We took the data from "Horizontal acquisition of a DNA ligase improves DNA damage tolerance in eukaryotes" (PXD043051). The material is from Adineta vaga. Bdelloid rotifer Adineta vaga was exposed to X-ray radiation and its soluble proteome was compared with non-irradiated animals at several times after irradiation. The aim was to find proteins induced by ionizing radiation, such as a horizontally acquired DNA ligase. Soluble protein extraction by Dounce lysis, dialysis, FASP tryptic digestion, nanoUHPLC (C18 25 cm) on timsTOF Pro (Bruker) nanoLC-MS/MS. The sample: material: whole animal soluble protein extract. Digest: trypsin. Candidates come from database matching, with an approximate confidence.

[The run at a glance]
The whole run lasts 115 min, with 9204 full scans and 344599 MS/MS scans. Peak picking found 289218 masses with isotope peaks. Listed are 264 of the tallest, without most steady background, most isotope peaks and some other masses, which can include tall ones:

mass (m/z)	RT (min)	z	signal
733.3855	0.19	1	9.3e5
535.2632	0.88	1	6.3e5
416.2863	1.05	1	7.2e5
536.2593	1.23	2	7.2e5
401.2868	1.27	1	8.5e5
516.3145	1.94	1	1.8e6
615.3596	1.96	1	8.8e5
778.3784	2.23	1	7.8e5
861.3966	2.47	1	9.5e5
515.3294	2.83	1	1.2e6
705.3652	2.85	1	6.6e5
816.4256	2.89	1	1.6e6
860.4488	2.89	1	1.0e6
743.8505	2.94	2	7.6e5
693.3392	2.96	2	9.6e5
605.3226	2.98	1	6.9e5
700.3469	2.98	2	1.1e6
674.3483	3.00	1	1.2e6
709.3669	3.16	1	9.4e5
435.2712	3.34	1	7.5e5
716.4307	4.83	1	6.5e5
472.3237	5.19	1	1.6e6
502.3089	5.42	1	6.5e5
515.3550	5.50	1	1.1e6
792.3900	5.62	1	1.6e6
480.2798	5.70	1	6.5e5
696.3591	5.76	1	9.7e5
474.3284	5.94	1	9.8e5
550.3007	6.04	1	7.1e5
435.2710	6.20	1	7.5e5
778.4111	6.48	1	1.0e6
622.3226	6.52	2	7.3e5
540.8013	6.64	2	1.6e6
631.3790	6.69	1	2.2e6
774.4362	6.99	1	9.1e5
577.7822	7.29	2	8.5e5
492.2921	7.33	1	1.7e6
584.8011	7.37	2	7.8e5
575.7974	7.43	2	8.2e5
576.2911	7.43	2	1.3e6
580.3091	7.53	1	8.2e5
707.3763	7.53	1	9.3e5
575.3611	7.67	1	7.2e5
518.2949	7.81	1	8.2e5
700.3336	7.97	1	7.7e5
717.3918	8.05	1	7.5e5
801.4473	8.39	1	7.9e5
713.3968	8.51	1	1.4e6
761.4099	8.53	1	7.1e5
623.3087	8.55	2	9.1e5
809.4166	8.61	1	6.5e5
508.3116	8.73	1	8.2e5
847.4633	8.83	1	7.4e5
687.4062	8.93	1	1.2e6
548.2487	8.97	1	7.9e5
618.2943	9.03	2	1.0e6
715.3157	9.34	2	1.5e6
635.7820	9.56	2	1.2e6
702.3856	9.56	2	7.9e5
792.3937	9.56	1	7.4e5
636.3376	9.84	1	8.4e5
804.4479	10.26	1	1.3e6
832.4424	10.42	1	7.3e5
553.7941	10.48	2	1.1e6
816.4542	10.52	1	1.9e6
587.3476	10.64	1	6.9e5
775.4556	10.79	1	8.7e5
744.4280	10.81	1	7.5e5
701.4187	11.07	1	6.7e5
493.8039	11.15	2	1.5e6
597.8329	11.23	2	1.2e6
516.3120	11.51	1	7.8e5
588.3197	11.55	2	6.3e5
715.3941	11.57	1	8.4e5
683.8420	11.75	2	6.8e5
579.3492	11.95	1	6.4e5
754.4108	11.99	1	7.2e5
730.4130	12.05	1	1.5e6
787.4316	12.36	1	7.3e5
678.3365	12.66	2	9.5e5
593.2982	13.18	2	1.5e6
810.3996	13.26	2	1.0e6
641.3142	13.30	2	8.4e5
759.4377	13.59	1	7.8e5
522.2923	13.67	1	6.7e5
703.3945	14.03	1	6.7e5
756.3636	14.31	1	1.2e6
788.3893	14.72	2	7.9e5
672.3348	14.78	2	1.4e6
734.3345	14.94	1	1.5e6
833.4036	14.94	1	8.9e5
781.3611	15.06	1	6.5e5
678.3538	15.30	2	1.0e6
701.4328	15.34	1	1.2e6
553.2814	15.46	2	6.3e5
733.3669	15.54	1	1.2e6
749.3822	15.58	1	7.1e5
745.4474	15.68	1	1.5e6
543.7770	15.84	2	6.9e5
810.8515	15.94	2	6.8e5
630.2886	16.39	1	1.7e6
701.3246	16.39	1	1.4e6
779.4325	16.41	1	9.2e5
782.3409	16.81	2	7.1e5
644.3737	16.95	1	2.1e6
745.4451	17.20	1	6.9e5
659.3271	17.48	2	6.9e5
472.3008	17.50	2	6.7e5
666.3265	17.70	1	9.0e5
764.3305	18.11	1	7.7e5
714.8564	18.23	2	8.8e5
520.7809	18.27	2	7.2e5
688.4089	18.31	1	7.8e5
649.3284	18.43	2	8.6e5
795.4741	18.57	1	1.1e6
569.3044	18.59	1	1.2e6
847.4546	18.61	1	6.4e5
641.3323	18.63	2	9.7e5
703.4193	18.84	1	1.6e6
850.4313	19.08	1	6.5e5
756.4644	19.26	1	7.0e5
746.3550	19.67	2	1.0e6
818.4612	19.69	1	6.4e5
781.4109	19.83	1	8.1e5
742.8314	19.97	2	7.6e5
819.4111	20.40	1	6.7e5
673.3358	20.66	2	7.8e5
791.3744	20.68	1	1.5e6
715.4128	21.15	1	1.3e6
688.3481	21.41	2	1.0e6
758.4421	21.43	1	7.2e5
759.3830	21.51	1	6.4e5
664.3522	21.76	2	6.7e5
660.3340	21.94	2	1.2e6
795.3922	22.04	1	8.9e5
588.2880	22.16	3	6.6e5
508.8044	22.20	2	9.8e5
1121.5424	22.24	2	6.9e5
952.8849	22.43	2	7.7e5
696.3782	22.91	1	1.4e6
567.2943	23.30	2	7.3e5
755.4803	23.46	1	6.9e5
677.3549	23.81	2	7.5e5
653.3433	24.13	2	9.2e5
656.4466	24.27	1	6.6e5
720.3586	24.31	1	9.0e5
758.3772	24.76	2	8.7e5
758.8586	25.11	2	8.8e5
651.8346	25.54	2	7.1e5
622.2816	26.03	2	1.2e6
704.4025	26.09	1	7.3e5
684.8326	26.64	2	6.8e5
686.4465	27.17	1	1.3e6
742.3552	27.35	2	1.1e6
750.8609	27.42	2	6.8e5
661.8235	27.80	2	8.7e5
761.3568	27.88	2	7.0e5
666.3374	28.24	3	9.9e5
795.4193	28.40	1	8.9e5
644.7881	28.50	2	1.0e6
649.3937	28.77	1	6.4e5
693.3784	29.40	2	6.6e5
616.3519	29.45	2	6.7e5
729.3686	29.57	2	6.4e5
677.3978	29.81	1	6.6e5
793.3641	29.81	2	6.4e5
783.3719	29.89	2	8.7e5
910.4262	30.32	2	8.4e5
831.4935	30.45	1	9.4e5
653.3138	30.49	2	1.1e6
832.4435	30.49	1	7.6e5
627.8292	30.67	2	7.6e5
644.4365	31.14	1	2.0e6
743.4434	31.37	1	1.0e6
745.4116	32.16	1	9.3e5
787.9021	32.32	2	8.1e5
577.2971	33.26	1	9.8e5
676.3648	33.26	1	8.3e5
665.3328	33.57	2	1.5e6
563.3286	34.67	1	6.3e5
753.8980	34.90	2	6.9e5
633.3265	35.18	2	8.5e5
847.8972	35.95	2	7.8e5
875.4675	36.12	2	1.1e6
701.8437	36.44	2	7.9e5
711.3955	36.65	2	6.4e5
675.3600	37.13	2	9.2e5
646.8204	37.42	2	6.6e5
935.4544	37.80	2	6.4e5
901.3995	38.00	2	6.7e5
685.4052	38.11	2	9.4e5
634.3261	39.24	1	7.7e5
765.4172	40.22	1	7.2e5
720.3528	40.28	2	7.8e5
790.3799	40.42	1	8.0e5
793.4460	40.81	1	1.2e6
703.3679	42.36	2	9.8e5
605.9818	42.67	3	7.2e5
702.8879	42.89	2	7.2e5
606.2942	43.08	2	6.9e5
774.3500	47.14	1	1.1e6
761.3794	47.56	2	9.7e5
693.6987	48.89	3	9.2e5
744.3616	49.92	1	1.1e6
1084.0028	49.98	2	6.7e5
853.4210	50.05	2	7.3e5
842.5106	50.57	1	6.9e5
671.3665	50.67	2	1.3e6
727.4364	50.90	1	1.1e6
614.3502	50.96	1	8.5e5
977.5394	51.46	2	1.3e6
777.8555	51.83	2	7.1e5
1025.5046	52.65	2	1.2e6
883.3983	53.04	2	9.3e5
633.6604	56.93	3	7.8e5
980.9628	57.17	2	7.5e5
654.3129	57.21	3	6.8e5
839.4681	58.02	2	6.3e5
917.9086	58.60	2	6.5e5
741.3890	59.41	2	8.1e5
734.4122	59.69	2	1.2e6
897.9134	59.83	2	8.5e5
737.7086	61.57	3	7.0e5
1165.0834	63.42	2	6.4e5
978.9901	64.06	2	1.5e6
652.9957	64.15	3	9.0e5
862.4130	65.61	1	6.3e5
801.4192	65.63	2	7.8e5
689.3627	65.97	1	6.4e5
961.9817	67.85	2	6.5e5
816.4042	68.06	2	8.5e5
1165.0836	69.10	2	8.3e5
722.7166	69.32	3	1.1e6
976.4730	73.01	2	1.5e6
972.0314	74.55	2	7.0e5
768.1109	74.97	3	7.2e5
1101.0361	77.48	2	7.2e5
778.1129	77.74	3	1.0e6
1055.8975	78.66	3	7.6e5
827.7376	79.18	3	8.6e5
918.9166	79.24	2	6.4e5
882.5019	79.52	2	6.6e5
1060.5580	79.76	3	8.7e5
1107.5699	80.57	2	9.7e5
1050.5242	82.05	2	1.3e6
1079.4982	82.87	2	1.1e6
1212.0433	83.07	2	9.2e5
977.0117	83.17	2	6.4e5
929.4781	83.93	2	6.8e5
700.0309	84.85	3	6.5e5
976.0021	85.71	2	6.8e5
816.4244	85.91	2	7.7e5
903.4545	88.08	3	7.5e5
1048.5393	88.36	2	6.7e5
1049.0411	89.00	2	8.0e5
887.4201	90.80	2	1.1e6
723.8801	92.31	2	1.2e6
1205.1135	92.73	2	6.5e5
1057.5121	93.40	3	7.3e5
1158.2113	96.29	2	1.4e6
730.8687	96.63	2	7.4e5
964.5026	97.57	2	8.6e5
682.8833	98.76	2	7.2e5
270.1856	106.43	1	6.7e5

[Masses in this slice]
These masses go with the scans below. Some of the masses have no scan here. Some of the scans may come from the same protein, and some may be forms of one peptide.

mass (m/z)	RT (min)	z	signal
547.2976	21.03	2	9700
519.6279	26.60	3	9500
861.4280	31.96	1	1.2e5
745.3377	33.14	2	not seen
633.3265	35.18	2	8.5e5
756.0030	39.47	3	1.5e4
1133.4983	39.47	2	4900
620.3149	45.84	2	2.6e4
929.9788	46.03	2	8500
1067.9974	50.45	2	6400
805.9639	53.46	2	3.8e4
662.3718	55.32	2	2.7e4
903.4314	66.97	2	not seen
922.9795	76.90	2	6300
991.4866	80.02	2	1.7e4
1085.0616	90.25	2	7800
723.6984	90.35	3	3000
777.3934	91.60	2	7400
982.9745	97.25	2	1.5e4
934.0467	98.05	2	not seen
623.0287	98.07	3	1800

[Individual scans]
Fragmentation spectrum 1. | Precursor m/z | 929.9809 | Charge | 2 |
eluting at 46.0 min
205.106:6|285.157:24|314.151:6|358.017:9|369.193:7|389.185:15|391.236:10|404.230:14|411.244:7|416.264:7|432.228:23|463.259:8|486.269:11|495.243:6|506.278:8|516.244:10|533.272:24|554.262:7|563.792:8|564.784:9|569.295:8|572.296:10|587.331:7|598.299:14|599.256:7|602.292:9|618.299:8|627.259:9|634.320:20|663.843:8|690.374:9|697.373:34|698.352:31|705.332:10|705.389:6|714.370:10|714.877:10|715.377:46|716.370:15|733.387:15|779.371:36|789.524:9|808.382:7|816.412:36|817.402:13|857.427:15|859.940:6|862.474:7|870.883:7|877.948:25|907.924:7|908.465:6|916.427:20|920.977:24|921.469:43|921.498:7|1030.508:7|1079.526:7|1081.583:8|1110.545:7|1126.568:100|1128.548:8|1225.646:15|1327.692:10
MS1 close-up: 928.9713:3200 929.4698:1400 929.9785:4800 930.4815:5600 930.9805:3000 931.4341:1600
Shortlist: {"NLGFTTVPLHGQMSQTK": 0.99}
Source protein: RNA helicase (EDS130_LOCUS1605, A0A813NUI9, Adineta ricciae)
Peak labels: {"y4+": 463.26, "y7+": 779.37, "y8+": 916.43, "y10+": 1126.57, "y10++": 563.79, "y11+": 1225.65, "y12++": 663.84, "y13++": 714.37, "y15++": 816.41, "b3+": 285.16, "b4+": 432.23, "b5+": 533.27, "b6+": 634.32, "b7+": 733.39, "b11++": 569.30, "y6-NH3+": 705.33, "b5-NH3+": 516.24, "b7-H2O+": 715.38, "b7-NH3+": 716.37, "a4+": 404.23, "a7+": 705.39, "parent-H2O++": 920.98, "parent-NH3++": 921.47, "y13++ 13C": 714.88}

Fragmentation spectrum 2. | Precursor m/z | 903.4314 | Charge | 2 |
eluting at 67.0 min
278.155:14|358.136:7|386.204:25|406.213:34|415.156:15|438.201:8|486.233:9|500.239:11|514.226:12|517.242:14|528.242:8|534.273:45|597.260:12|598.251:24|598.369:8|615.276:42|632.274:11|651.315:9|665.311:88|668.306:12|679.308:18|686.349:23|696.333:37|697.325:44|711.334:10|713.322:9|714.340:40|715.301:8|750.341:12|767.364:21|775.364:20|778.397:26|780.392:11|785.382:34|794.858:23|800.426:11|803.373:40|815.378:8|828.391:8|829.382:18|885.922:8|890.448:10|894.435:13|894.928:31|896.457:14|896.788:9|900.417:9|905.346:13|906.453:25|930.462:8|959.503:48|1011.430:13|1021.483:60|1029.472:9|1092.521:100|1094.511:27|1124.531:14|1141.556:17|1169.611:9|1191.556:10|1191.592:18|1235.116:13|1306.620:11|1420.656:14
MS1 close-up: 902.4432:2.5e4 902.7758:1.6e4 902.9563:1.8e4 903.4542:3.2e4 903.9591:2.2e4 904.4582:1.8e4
Shortlist: {"SIGQNDVADQIMQQMK": 0.99}
Source protein: K Homology domain-containing protein (XAT740_LOCUS26526, A0A815ADY5, Adineta ricciae)
Peak labels: {"y2+": 278.16, "y3+": 406.21, "y4+": 534.27, "y5+": 665.31, "y6+": 778.40, "y7+": 906.45, "y8+": 1021.48, "y9+": 1092.52, "y10+": 1191.59, "y11+": 1306.62, "y12+": 1420.66, "y14++": 803.37, "b4+": 386.20, "b6+": 615.28, "b7+": 714.34, "b8+": 785.38, "b9+": 900.42, "b11+": 1141.56, "y4-NH3+": 517.24, "y14-NH3++": 794.86, "b6-H2O+": 597.26, "b6-NH3+": 598.25, "b7-H2O+": 696.33, "b7-NH3+": 697.33, "b8-H2O+": 767.36, "b10-NH3+": 1011.43, "b11-NH3+": 1124.53, "a7+": 686.35, "parent-H2O++": 894.44, "parent-NH3++": 894.93, "QND internal": 358.14, "GQND internal": 415.16}

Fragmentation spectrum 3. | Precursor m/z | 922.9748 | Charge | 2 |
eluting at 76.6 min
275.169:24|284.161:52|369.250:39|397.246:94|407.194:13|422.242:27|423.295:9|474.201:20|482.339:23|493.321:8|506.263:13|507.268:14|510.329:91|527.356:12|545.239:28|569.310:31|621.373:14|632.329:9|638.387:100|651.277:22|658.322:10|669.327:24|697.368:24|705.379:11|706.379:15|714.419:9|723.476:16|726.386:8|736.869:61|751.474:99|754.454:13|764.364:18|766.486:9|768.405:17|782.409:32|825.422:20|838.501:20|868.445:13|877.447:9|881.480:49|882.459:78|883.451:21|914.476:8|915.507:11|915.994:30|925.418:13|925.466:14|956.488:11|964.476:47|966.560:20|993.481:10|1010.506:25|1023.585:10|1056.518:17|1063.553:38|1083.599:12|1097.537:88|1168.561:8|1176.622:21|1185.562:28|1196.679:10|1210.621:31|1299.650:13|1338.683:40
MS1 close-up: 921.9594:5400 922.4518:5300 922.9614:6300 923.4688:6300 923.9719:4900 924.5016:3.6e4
Shortlist: {"YKDVYLVSILNDMSGK": 0.50, "YKDVYLVSLLNDMSGK": 0.50}
The sequence fits with Ile and with Leu.
Source protein: RNA helicase (EDS130_LOCUS1605, A0A813NUI9, Adineta ricciae)
Peak labels for the leading candidate: {"y6+": 651.28, "y7+": 764.36, "y8+": 877.45, "y9+": 964.48, "y10+": 1063.55, "b3+": 407.19, "b4+": 506.26, "b5+": 669.33, "b6+": 782.41, "b7+": 881.48}
Likely co-fragmented peptide: YYFAIETSYGTTADLK (2+), giving b3+ 474.20, b4+ 545.24, b5+ 658.32, y7+ 705.38, y8+ 868.45, y10+ 1056.52, y11+ 1185.56

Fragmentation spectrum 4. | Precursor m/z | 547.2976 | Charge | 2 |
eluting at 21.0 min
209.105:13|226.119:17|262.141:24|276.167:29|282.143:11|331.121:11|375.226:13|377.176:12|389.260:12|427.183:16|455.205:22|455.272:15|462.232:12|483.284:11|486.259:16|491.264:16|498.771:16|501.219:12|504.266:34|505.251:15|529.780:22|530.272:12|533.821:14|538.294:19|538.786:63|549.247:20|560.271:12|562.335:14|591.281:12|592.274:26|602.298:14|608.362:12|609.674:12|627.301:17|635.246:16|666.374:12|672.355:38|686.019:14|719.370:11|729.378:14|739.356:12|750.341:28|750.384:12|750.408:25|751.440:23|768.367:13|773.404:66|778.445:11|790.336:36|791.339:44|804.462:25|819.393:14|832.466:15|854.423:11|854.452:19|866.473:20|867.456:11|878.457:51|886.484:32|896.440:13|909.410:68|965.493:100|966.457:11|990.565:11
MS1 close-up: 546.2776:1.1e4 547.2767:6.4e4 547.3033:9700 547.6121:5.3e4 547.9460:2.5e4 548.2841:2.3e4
Shortlist: {"KSGAFVELDK": 0.99}
Source protein: K Homology domain-containing protein (XAT740_LOCUS26526, A0A815ADY5, Adineta ricciae)
Peak labels: {"y2+": 262.14, "y3+": 375.23, "y4+": 504.27, "y6+": 750.41, "y8+": 878.46, "y9+": 965.49, "b5+": 491.26, "b7+": 719.37, "b8+": 832.47, "y4-H2O+": 486.26, "a8+": 804.46, "parent-H2O++": 538.29, "parent-NH3++": 538.79}

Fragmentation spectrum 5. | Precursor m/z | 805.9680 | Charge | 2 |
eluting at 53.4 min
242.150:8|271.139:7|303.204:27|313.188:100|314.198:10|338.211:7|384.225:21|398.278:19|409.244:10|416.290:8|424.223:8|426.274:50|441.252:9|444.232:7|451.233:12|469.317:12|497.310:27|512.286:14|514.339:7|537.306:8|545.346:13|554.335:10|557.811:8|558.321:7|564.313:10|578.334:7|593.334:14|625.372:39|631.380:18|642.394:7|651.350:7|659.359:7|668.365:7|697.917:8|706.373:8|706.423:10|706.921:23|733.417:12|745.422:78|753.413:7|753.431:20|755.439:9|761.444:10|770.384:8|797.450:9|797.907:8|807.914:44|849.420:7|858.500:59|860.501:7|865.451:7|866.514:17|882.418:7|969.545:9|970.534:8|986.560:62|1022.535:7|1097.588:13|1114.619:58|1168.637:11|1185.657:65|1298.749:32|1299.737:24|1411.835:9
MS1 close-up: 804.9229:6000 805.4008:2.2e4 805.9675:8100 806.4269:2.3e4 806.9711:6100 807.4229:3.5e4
Shortlist: {"AQLIAQQINSQLGVK": 0.99}
Source protein: K Homology domain-containing protein (XAT740_LOCUS26526, A0A815ADY5, Adineta ricciae)
Peak labels: {"y3+": 303.20, "y4+": 416.29, "y6+": 631.38, "y7+": 745.42, "y8+": 858.50, "y9+": 986.56, "y10+": 1114.62, "y10++": 557.81, "y11+": 1185.66, "y11++": 593.33, "y12+": 1298.75, "y13+": 1411.84, "y13++": 706.42, "b3+": 313.19, "b4+": 426.27, "b5+": 497.31, "b6+": 625.37, "b7+": 753.43, "b8+": 866.51, "y4-H2O+": 398.28, "y9-NH3+": 969.55, "y10-NH3+": 1097.59, "y11-NH3+": 1168.64, "y13-NH3++": 697.92, "y14-H2O++": 761.44, "b4-NH3+": 409.24, "a5+": 469.32, "parent-NH3++": 797.45, "QL internal": 242.15}

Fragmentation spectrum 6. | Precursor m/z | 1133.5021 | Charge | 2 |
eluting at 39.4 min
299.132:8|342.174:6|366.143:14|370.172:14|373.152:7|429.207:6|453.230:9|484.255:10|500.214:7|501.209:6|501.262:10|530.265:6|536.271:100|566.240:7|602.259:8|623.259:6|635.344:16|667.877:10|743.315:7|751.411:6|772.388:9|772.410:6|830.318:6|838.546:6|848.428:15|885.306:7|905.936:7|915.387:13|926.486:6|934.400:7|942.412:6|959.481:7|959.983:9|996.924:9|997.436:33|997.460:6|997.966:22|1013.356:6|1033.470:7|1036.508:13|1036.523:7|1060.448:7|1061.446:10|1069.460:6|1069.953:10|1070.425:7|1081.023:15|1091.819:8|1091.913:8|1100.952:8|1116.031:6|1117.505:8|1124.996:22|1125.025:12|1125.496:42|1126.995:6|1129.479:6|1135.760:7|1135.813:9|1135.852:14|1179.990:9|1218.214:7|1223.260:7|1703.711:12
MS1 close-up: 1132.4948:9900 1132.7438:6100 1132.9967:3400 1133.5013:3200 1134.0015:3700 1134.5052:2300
Shortlist: {"SGGAPMTGPC[Carbamidomethyl]NEATYHVPYEK": 0.90}
Source protein: a variant or close relative of K Homology domain-containing protein (XAT740_LOCUS26526, A0A815ADY5, Adineta ricciae)
Peak labels: {"y4+": 536.27, "y5+": 635.34, "y6+": 772.39, "y8+": 1036.51, "y17++": 997.44, "b5+": 370.17, "b6+": 501.21, "b7+": 602.26, "b20++": 1060.45, "a5+": 342.17, "parent-NH3++": 1125.00, "parent-NH3++ 13C": 1125.50}

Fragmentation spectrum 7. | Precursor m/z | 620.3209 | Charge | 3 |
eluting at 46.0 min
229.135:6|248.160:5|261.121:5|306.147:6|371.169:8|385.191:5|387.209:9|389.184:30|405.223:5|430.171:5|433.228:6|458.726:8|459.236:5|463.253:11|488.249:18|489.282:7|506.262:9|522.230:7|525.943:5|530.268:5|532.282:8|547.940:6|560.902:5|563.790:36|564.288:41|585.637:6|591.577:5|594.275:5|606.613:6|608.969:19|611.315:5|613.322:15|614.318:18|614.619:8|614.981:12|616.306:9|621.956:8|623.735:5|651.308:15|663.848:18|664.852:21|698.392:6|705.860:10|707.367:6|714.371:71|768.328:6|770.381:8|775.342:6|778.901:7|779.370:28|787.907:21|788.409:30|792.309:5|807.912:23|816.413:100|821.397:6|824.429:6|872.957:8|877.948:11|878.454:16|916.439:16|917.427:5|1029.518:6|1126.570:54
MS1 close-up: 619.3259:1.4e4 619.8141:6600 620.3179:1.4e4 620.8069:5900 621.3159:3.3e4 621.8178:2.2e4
Same neutral mass as scan 1, in a different charge state and at about the same time. The peaks in common include scan 1's y4+, y7+, y8+, y10+, y10++, y12++, y13++ and y15++.
Shortlist: {"NLGFTTVPLHGQMSQTK": 0.99}
Source protein: RNA helicase (EDS130_LOCUS1605, A0A813NUI9, Adineta ricciae)
Peak labels: {"y2+": 248.16, "y4+": 463.25, "y7+": 779.37, "y8+": 916.44, "y8++": 458.73, "y9+": 1029.52, "y10+": 1126.57, "y10++": 563.79, "y11++": 613.32, "y12++": 663.85, "y13++": 714.37, "y14++": 787.91, "y15++": 816.41, "y16++": 872.96, "y9-H2O++": 506.26, "y13-NH3++": 705.86, "y14-H2O++": 778.90, "y15-NH3++": 807.91, "b6-H2O+": 616.31, "b10-NH3++": 532.28, "parent-H2O+++": 614.32, "GFT internal": 306.15, "PLHG internal": 405.22, "y10++ 13C": 564.29, "y14++ 13C": 788.41}

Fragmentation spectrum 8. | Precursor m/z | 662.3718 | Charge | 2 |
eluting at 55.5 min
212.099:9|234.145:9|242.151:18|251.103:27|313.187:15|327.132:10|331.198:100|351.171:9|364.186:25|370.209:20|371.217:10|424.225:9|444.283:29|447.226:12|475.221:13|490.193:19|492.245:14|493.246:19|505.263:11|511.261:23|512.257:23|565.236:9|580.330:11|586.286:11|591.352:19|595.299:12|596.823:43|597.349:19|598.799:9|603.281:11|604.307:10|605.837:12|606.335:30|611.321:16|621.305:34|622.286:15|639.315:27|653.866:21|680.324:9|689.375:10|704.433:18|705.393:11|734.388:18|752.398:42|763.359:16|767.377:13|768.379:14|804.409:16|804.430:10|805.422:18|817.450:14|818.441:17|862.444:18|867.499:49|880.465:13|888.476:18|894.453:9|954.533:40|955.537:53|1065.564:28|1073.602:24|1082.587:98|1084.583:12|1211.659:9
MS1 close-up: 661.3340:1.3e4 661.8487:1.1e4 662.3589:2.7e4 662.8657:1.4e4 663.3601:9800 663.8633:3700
Shortlist: {"LQQSYLFIP[Oxidation]AK": 0.65}
Source protein: RNA helicase (EDS130_LOCUS1605, A0A813NUI9, Adineta ricciae), if the peptide is right
Peak labels: {"y3+": 331.20, "y4+": 444.28, "y5+": 591.35, "y6+": 704.43, "y7+": 867.50, "y8+": 954.53, "y9+": 1082.59, "b2+": 242.15, "b3+": 370.21, "b7+": 880.47, "y3-H2O+": 313.19, "y9-NH3+": 1065.56, "y10-H2O++": 596.82, "b5-NH3+": 603.28, "b7-H2O+": 862.44, "SY internal": 251.10, "SYL internal": 364.19, "YLF internal": 424.23, "QSYL internal": 492.25}

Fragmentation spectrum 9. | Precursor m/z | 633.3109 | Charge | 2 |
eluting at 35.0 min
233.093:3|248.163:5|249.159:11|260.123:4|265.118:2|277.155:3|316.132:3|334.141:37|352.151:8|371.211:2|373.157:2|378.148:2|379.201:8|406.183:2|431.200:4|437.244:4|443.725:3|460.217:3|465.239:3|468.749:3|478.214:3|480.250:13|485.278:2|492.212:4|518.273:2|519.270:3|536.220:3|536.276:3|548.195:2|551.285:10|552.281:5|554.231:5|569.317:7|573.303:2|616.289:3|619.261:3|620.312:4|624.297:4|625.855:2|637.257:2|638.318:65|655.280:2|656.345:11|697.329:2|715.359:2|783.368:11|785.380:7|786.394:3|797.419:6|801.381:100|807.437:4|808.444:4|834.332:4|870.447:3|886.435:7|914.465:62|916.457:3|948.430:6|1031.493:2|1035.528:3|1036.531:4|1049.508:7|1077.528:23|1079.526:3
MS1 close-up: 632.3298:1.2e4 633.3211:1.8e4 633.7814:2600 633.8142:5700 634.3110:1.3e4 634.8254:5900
Shortlist: {"STYLYSATMTK": 0.99}
Source protein: RNA helicase (EDS130_LOCUS1605, A0A813NUI9, Adineta ricciae)
Peak labels: {"y2+": 248.16, "y3+": 379.20, "y4+": 480.25, "y5+": 551.29, "y6+": 638.32, "y7+": 801.38, "y8+": 914.47, "y9+": 1077.53, "b3+": 352.15, "b4+": 465.24, "y6-H2O+": 620.31, "y7-H2O+": 783.37, "b3-H2O+": 334.14, "parent-H2O++": 624.30, "YL-CO internal": 249.16, "SAT internal": 260.12, "TY internal": 265.12, "YL internal": 277.16}
Likely co-fragmented peptide: MVTHFVQEFK (2+), giving b5+ 616.29, b6+ 715.36, y6+ 797.42, y8+ 1035.53

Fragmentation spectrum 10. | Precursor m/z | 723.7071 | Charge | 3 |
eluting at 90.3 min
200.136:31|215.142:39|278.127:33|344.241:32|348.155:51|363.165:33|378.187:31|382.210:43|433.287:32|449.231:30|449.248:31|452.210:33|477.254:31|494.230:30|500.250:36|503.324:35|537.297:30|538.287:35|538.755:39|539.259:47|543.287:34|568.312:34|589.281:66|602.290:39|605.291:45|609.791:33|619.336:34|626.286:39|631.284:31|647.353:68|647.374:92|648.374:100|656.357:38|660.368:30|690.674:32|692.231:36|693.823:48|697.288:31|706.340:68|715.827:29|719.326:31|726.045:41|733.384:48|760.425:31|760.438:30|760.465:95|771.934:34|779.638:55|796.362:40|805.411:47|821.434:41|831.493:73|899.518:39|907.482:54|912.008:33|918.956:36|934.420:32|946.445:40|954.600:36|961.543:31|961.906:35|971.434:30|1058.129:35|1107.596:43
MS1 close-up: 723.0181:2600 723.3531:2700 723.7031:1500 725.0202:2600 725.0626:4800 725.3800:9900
Shortlist: {"ELAYQISEQFEALGSSIGVK": 0.90}
Source protein: RNA helicase (EDS130_LOCUS1605, A0A813NUI9, Adineta ricciae)
Peak labels: {"y5+": 503.32, "y7+": 647.37, "y8+": 760.47, "y9+": 831.49, "y11+": 1107.60, "b5+": 605.29, "b7+": 805.41, "y4-NH3++": 200.14, "a2+": 215.14}

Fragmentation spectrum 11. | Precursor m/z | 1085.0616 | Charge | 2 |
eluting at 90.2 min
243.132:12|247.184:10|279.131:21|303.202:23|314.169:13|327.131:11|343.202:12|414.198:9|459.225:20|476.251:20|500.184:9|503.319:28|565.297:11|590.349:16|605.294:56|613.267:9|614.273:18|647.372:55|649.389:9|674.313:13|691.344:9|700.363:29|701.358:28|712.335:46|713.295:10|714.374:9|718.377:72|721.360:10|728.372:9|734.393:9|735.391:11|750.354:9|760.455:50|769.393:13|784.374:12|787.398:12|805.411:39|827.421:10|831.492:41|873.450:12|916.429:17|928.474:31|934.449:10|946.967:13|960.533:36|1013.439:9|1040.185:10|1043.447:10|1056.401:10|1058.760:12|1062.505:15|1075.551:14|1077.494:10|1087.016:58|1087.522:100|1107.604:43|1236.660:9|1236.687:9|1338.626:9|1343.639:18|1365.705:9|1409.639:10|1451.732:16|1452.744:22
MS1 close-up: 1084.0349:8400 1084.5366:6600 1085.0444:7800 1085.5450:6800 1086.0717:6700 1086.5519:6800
The same neutral mass as scan 10, at another charge and at about the same time. Shared peaks include that scan's b5+, b7+, y5+, y7+, y8+, y9+ and y11+.
Shortlist: {"ELAYQISEQFEALGSSIGVK": 0.99}
Source protein: RNA helicase (EDS130_LOCUS1605, A0A813NUI9, Adineta ricciae)
Peak labels: {"y3+": 303.20, "y5+": 503.32, "y6+": 590.35, "y7+": 647.37, "y8+": 760.46, "y9+": 831.49, "y10+": 960.53, "y11+": 1107.60, "y14+": 1451.73, "y17++": 928.47, "b2+": 243.13, "b3+": 314.17, "b5+": 605.29, "b6+": 718.38, "b7+": 805.41, "b8+": 934.45, "b9+": 1062.51, "b11+": 1338.63, "b12+": 1409.64, "b4-H2O+": 459.23, "b6-H2O+": 700.36, "b6-NH3+": 701.36, "b7-H2O+": 787.40, "b8-H2O+": 916.43, "LAYQ internal": 476.25, "y14+ 13C": 1452.74}

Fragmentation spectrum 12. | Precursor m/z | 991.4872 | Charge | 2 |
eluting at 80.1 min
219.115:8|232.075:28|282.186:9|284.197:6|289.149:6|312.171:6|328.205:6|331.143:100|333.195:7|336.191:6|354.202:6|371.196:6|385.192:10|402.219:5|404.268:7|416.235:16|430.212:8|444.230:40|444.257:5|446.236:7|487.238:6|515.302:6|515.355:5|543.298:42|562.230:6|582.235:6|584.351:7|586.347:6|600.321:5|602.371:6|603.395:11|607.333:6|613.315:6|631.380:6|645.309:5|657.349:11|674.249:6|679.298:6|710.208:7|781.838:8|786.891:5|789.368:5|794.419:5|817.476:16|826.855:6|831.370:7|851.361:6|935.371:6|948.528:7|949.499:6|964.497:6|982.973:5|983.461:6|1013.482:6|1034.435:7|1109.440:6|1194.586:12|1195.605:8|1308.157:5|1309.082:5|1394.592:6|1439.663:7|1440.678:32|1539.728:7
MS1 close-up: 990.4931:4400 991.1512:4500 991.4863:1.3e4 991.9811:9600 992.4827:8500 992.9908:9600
Shortlist: {"C[Carbamidomethyl]AVIVGGMDMMSQSIALAK": 0.99}
Source protein: RNA helicase (EDS130_LOCUS1605, A0A813NUI9, Adineta ricciae)
Peak labels: {"y5+": 515.36, "y8+": 817.48, "y9+": 948.53, "y11+": 1194.59, "y14+": 1439.66, "b2+": 232.08, "b3+": 331.14, "b4+": 444.23, "b5+": 543.30, "b6+": 600.32, "b7+": 657.35, "b10+": 1034.44, "a4+": 416.24, "a5+": 515.30, "parent-NH3++": 982.97, "AVI internal": 284.20}

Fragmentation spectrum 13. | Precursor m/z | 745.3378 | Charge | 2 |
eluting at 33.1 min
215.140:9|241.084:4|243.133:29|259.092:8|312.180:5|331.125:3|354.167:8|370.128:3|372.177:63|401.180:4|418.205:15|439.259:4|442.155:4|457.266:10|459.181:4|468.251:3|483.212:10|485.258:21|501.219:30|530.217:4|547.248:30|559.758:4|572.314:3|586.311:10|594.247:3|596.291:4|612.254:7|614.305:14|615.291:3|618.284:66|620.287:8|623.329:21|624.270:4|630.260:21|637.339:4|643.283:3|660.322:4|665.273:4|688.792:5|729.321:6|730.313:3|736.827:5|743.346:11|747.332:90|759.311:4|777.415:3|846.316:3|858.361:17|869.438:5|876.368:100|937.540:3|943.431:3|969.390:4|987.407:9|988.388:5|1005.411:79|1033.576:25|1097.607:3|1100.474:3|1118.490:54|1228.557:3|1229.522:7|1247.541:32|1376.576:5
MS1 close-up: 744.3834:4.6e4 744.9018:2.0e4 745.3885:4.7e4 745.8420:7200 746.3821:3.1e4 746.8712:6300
Shortlist: {"IEELEEEAENER": 0.75}
Peak labels: {"y3+": 418.21, "y4+": 547.25, "y5+": 618.28, "y6+": 747.33, "y7+": 876.37, "y8+": 1005.41, "y9+": 1118.49, "y9++": 559.76, "y10+": 1247.54, "y10++": 624.27, "y11+": 1376.58, "y11++": 688.79, "b2+": 243.13, "b3+": 372.18, "b4+": 485.26, "b5+": 614.31, "b6+": 743.35, "b8+": 943.43, "y3-NH3+": 401.18, "y4-NH3+": 530.22, "y6-H2O+": 729.32, "y6-NH3+": 730.31, "y7-H2O+": 858.36, "y8-H2O+": 987.41, "y8-NH3+": 988.39, "y9-H2O+": 1100.47, "y10-H2O+": 1229.52, "b3-H2O+": 354.17, "b5-H2O+": 596.29, "a2+": 215.14, "a4+": 457.27, "a5+": 586.31, "parent-NH3++": 736.83, "EE-H2O internal": 241.08, "EE internal": 259.09, "EELE internal": 501.22}

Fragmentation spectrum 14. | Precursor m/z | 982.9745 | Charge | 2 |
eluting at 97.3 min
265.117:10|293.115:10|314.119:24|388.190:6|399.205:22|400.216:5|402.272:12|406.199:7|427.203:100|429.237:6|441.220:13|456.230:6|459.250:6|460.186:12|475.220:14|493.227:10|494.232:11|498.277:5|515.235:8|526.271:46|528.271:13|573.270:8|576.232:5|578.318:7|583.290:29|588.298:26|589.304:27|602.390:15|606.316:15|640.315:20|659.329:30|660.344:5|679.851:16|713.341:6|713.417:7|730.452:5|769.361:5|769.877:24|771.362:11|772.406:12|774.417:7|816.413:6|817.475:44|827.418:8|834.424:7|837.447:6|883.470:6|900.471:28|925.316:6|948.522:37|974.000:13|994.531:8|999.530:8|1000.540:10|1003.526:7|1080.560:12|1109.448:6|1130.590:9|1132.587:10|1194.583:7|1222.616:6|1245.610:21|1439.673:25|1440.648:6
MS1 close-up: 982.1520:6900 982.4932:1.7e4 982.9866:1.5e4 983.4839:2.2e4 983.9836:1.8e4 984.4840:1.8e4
Against scan 12, this peptide measures about 17.03 Da lighter. Shared peaks include that scan's y8+, y9+, y11+ and y14+. Shifted by that mass: scan 12's b3+ to 314.12, b4+ to 427.20, b5+ to 526.27, b6+ to 583.29, b7+ to 640.32.
Shortlist: {"C[Pyro-carbamidomethyl]AVIVGGMDMMSQSIALAK": 0.70}
Source protein: RNA helicase (EDS130_LOCUS1605, A0A813NUI9, Adineta ricciae), if the peptide is right
Peak labels: {"y4+": 402.27, "y6+": 602.39, "y7+": 730.45, "y8+": 817.48, "y9+": 948.52, "y11+": 1194.58, "y14+": 1439.67, "y15++": 769.88, "b3+": 314.12, "b4+": 427.20, "b5+": 526.27, "b6+": 583.29, "b7+": 640.32, "b8+": 771.36, "y7-NH3+": 713.42, "a4+": 399.21, "a5+": 498.28}

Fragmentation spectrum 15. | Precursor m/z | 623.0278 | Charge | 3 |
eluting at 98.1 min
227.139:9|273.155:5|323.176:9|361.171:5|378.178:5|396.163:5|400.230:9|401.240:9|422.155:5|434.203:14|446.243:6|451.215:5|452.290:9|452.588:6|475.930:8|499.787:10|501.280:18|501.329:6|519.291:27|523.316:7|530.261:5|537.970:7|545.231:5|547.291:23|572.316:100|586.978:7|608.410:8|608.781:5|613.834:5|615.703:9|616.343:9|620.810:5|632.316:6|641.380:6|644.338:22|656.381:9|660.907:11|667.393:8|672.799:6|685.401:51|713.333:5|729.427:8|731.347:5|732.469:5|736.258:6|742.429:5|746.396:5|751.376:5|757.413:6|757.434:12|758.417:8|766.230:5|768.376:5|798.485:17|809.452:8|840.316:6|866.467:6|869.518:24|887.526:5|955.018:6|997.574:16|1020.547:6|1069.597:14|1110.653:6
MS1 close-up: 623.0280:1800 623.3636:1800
Shortlist: {"TGAFGLPILQALLASPQR[Methyl]": 0.60}
Source protein: RNA helicase (EDS130_LOCUS1605, A0A813NUI9, Adineta ricciae), if the peptide is right
Peak labels: {"y4+": 501.28, "y5+": 572.32, "y6+": 685.40, "y7+": 798.49, "y8+": 869.52, "y9+": 997.57, "y10+": 1110.65, "y12++": 660.91, "b5+": 434.20, "b6+": 547.29, "b7+": 644.34, "b8+": 757.43, "b11+": 1069.60, "y6-H2O+": 667.39, "a6+": 519.29, "a7+": 616.34, "a8+": 729.43, "PILQ internal": 452.29}

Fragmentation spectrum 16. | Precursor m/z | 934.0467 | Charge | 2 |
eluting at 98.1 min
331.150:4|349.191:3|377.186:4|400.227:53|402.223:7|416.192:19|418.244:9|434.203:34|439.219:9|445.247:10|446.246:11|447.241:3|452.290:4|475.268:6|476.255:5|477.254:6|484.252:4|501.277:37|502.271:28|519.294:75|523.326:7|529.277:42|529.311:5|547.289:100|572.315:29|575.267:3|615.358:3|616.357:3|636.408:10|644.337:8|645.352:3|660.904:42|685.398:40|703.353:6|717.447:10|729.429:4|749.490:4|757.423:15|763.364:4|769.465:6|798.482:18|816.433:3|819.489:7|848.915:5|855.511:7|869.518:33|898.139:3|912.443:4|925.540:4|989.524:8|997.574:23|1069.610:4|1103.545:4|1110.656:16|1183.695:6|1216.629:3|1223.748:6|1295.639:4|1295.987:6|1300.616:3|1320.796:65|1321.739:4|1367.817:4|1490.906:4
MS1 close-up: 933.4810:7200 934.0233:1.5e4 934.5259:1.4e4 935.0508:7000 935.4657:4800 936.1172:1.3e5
Shortlist: {"TGAFGLPILQALLASPQR[Methyl]": 0.40}
Source protein: RNA helicase (EDS130_LOCUS1605, A0A813NUI9, Adineta ricciae), if the peptide is right
Peak labels: {"y4+": 501.28, "y5+": 572.32, "y6+": 685.40, "y7+": 798.48, "y8+": 869.52, "y9+": 997.57, "y10+": 1110.66, "y11+": 1223.75, "y12+": 1320.80, "y12++": 660.90, "y13++": 717.45, "y14+": 1490.91, "y15++": 819.49, "b4+": 377.19, "b5+": 434.20, "b6+": 547.29, "b7+": 644.34, "b8+": 757.42, "b11+": 1069.61, "y4-NH3+": 484.25, "b5-H2O+": 416.19, "b6-H2O+": 529.28, "a6+": 519.29, "a8+": 729.43, "parent-NH3++": 925.54, "PILQA internal": 523.33, "PILQAL internal": 636.41}

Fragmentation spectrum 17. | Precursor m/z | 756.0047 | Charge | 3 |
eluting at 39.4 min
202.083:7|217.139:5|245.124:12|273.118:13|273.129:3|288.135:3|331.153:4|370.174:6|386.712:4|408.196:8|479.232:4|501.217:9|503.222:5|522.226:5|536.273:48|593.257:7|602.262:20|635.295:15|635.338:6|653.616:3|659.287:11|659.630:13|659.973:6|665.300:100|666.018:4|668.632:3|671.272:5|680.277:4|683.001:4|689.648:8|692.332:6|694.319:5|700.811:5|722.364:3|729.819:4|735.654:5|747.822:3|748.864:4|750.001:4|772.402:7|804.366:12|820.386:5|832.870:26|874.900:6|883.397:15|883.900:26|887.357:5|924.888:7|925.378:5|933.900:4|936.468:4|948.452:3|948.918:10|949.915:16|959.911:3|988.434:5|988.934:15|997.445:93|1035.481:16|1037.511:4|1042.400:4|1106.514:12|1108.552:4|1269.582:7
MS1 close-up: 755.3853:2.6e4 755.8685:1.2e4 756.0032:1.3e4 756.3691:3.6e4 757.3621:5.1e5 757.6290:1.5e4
The same neutral mass as scan 6, at another charge and at about the same time. The peaks in common include scan 6's b5+, b6+, b7+, y4+, y5+, y6+ and y17++.
Shortlist: {"SGGAPMTGPC[Carbamidomethyl]NEATYHVPYEK": 0.90}
Source protein: a variant or close relative of K Homology domain-containing protein (XAT740_LOCUS26526, A0A815ADY5, Adineta ricciae)
Peak labels: {"y4+": 536.27, "y5+": 635.34, "y6+": 772.40, "y13++": 804.37, "y14++": 832.87, "y15++": 883.40, "y16++": 948.92, "y17++": 997.45, "b3+": 202.08, "b4+": 273.12, "b5+": 370.17, "b6+": 501.22, "b7+": 602.26, "b8+": 659.29, "y17-H2O++": 988.43, "y17-NH3++": 988.93, "a4+": 245.12, "parent-H2O+++": 750.00, "y15++ 13C": 883.90}

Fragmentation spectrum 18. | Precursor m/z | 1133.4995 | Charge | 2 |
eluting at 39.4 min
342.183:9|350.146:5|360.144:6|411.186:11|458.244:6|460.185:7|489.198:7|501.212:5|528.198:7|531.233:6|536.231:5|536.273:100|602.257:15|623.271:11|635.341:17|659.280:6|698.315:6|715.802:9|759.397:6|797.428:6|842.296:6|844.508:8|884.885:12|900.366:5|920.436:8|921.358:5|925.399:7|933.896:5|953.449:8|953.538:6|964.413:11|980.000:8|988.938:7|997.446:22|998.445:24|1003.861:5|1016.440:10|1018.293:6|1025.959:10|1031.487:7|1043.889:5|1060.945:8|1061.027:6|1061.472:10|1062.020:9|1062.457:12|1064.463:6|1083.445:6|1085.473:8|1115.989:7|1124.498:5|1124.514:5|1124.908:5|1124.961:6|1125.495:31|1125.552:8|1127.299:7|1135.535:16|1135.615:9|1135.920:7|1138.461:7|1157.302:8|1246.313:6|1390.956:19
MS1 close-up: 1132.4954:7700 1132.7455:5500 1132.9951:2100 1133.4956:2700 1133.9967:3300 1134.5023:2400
The same precursor as scan 6 and at about the same time. Shared peaks include that scan's b6+, b7+, y4+, y5+ and y17++.
Shortlist: {"SGGAPMTGPC[Carbamidomethyl]NEATYHVPYEK": 0.90}
Source protein: a variant or close relative of K Homology domain-containing protein (XAT740_LOCUS26526, A0A815ADY5, Adineta ricciae)
Peak labels: {"y4+": 536.27, "y5+": 635.34, "y17++": 997.45, "y19++": 1061.47, "b6+": 501.21, "b7+": 602.26, "b8+": 659.28, "y17-NH3++": 988.94, "parent-H2O++": 1124.50}

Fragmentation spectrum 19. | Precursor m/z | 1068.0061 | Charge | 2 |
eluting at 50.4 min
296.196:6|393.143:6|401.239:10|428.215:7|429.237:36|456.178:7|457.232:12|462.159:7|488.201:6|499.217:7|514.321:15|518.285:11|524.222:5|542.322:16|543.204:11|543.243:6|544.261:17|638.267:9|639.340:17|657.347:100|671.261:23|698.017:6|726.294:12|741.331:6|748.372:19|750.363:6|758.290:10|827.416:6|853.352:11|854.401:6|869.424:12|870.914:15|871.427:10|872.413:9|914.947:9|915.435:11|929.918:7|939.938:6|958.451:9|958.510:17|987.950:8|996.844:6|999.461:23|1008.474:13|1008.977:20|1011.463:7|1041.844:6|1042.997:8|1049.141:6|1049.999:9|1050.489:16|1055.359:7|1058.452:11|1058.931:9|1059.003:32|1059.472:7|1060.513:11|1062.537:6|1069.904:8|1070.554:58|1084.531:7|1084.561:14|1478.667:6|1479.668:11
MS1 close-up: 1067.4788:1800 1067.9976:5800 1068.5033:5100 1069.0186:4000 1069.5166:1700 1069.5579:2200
Shortlist: no reliable match

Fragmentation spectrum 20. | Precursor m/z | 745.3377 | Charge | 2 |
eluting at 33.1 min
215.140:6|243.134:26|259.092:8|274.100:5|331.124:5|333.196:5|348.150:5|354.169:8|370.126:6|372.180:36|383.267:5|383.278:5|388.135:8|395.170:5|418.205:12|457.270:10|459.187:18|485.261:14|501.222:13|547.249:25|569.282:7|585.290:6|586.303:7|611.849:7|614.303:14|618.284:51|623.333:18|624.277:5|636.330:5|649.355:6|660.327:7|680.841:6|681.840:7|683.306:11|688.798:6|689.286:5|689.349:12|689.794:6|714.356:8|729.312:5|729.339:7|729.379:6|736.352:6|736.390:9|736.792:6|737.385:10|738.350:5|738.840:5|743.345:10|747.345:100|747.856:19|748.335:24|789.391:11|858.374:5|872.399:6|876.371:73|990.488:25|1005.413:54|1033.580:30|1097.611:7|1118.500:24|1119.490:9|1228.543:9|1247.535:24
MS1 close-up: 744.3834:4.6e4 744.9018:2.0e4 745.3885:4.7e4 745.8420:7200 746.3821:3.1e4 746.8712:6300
Shortlist: {"IEELEEEAENER": 0.75}
Peak labels: {"y3+": 418.21, "y4+": 547.25, "y5+": 618.28, "y7+": 876.37, "y8+": 1005.41, "y9+": 1118.50, "y10+": 1247.54, "y10++": 624.28, "y11++": 688.80, "b2+": 243.13, "b3+": 372.18, "b4+": 485.26, "b5+": 614.30, "b6+": 743.35, "b7+": 872.40, "y6-H2O+": 729.31, "y7-H2O+": 858.37, "b3-H2O+": 354.17, "a2+": 215.14, "EE internal": 259.09, "EEE-H2O internal": 370.13, "EEE internal": 388.14, "EELE internal": 501.22}

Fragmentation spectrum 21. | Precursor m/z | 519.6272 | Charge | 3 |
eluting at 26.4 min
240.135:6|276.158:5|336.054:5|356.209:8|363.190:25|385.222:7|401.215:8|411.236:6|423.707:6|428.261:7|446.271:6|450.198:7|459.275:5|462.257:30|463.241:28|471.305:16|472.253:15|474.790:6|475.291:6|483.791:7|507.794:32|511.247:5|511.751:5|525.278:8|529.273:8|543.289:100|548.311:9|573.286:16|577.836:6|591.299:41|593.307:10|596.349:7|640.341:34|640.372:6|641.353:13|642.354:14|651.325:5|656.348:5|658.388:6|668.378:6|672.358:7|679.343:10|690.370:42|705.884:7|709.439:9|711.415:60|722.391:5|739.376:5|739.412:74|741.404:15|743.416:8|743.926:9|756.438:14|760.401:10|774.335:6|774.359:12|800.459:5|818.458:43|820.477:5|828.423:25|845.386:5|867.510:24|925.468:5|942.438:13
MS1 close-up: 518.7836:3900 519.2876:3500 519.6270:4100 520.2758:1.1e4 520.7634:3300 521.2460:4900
Shortlist: {"ASLRDPVKVEVSEK": 0.99}
Source protein: RNA helicase (EDS130_LOCUS1605, A0A813NUI9, Adineta ricciae)
Peak labels: {"y2+": 276.16, "y3+": 363.19, "y4+": 462.26, "y5+": 591.30, "y6+": 690.37, "y7+": 818.46, "y8++": 459.28, "y9++": 507.79, "y13++": 743.42, "b4+": 428.26, "b5+": 543.29, "b6+": 640.34, "b7+": 739.41, "b8+": 867.51, "b9++": 483.79, "b10++": 548.31, "b12++": 641.35, "b13++": 705.88, "y5-H2O+": 573.29, "y6-H2O+": 672.36, "y7-H2O+": 800.46, "y7-NH3++": 401.22, "b4-NH3+": 411.24, "b5-H2O+": 525.28, "b7-NH3+": 722.39, "b9-H2O++": 474.79, "a7+": 711.42, "LRD internal": 385.22, "SLRD internal": 472.25, "b9-H2O++ 13C": 475.29}

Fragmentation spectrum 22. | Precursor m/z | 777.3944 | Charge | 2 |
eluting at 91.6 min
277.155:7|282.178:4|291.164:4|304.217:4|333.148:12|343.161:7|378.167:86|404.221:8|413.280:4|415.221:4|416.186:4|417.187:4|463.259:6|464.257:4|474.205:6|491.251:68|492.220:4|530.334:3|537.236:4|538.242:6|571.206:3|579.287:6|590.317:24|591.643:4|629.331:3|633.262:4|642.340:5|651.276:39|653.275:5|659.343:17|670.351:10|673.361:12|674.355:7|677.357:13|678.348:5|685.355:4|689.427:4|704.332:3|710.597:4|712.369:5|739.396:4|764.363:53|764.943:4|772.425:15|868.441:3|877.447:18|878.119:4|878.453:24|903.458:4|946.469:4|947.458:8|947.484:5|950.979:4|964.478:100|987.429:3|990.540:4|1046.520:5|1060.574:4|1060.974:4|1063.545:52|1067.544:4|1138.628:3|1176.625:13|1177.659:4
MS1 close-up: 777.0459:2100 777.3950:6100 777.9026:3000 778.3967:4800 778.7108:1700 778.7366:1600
Shortlist: {"DVYLVSILNDMSGK": 0.50, "DVYLVSLLNDMSGK": 0.50}
The sequence fits with Ile and with Leu.
Source protein: RNA helicase (EDS130_LOCUS1605, A0A813NUI9, Adineta ricciae)
Peak labels for the leading candidate: {"y3+": 291.16, "y5+": 537.24, "y6+": 651.28, "y7+": 764.36, "y8+": 877.45, "y9+": 964.48, "y10+": 1063.55, "y11+": 1176.63, "y12++": 670.35, "b3+": 378.17, "b4+": 491.25, "b5+": 590.32, "b6+": 677.36, "y6-H2O+": 633.26, "y9-H2O+": 946.47, "y9-NH3+": 947.46, "y10-NH3+": 1046.52, "b6-H2O+": 659.34, "b7-H2O+": 772.43, "a4+": 463.26, "YL internal": 277.16, "LND internal": 343.16, "LVSI internal": 413.28, "LNDM internal": 474.21}

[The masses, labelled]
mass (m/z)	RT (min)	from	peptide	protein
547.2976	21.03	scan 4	KSGAFVELDK	K Homology domain-containing protein (A0A815ADY5)
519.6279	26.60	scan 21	ASLRDPVKVEVSEK	RNA helicase (A0A813NUI9)
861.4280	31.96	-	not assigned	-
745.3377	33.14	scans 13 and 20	IEELEEEAENER (uncertain)	-
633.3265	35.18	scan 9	STYLYSATMTK	RNA helicase (A0A813NUI9)
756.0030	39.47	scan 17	SGGAPMTGPC[Carbamidomethyl]NEATYHVPYEK	a variant or close relative of K Homology domain-containing protein (A0A815ADY5)
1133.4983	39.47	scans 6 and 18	SGGAPMTGPC[Carbamidomethyl]NEATYHVPYEK	a variant or close relative of K Homology domain-containing protein (A0A815ADY5)
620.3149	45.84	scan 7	NLGFTTVPLHGQMSQTK	RNA helicase (A0A813NUI9)
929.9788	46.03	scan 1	NLGFTTVPLHGQMSQTK	RNA helicase (A0A813NUI9)
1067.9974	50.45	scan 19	not assigned	-
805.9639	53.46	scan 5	AQLIAQQINSQLGVK	K Homology domain-containing protein (A0A815ADY5)
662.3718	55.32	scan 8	LQQSYLFIP[Oxidation]AK (uncertain)	RNA helicase (A0A813NUI9), if the peptide is right
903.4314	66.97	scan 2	SIGQNDVADQIMQQMK	K Homology domain-containing protein (A0A815ADY5)
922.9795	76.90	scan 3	YKDVYLVSILNDMSGK (I or L uncertain)	RNA helicase (A0A813NUI9)
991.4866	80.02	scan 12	C[Carbamidomethyl]AVIVGGMDMMSQSIALAK	RNA helicase (A0A813NUI9)
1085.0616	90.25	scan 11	ELAYQISEQFEALGSSIGVK	RNA helicase (A0A813NUI9)
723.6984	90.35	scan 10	ELAYQISEQFEALGSSIGVK	RNA helicase (A0A813NUI9)
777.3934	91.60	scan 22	DVYLVSILNDMSGK (I or L uncertain)	RNA helicase (A0A813NUI9)
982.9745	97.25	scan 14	C[Pyro-carbamidomethyl]AVIVGGMDMMSQSIALAK (uncertain)	RNA helicase (A0A813NUI9), if the peptide is right
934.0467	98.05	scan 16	TGAFGLPILQALLASPQR[Methyl] (only a guess)	RNA helicase (A0A813NUI9), if the peptide is right
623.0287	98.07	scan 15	TGAFGLPILQALLASPQR[Methyl] (uncertain)	RNA helicase (A0A813NUI9), if the peptide is right

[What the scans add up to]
- Scans 1, 3, 7, 9, 10, 11, 12, 21 and 22: 7 peptides of RNA helicase (EDS130_LOCUS1605, A0A813NUI9, Adineta ricciae). These scans cover residues 102-140, 201-211, 219-232, 250-265 and 286-302 of its 473 residues. Scans 8, 14, 15 and 16 may belong here too.
- Scans 2, 4, 5, 6, 17 and 18: 4 peptides of K Homology domain-containing protein (XAT740_LOCUS26526, A0A815ADY5, Adineta ricciae) or of its close relatives.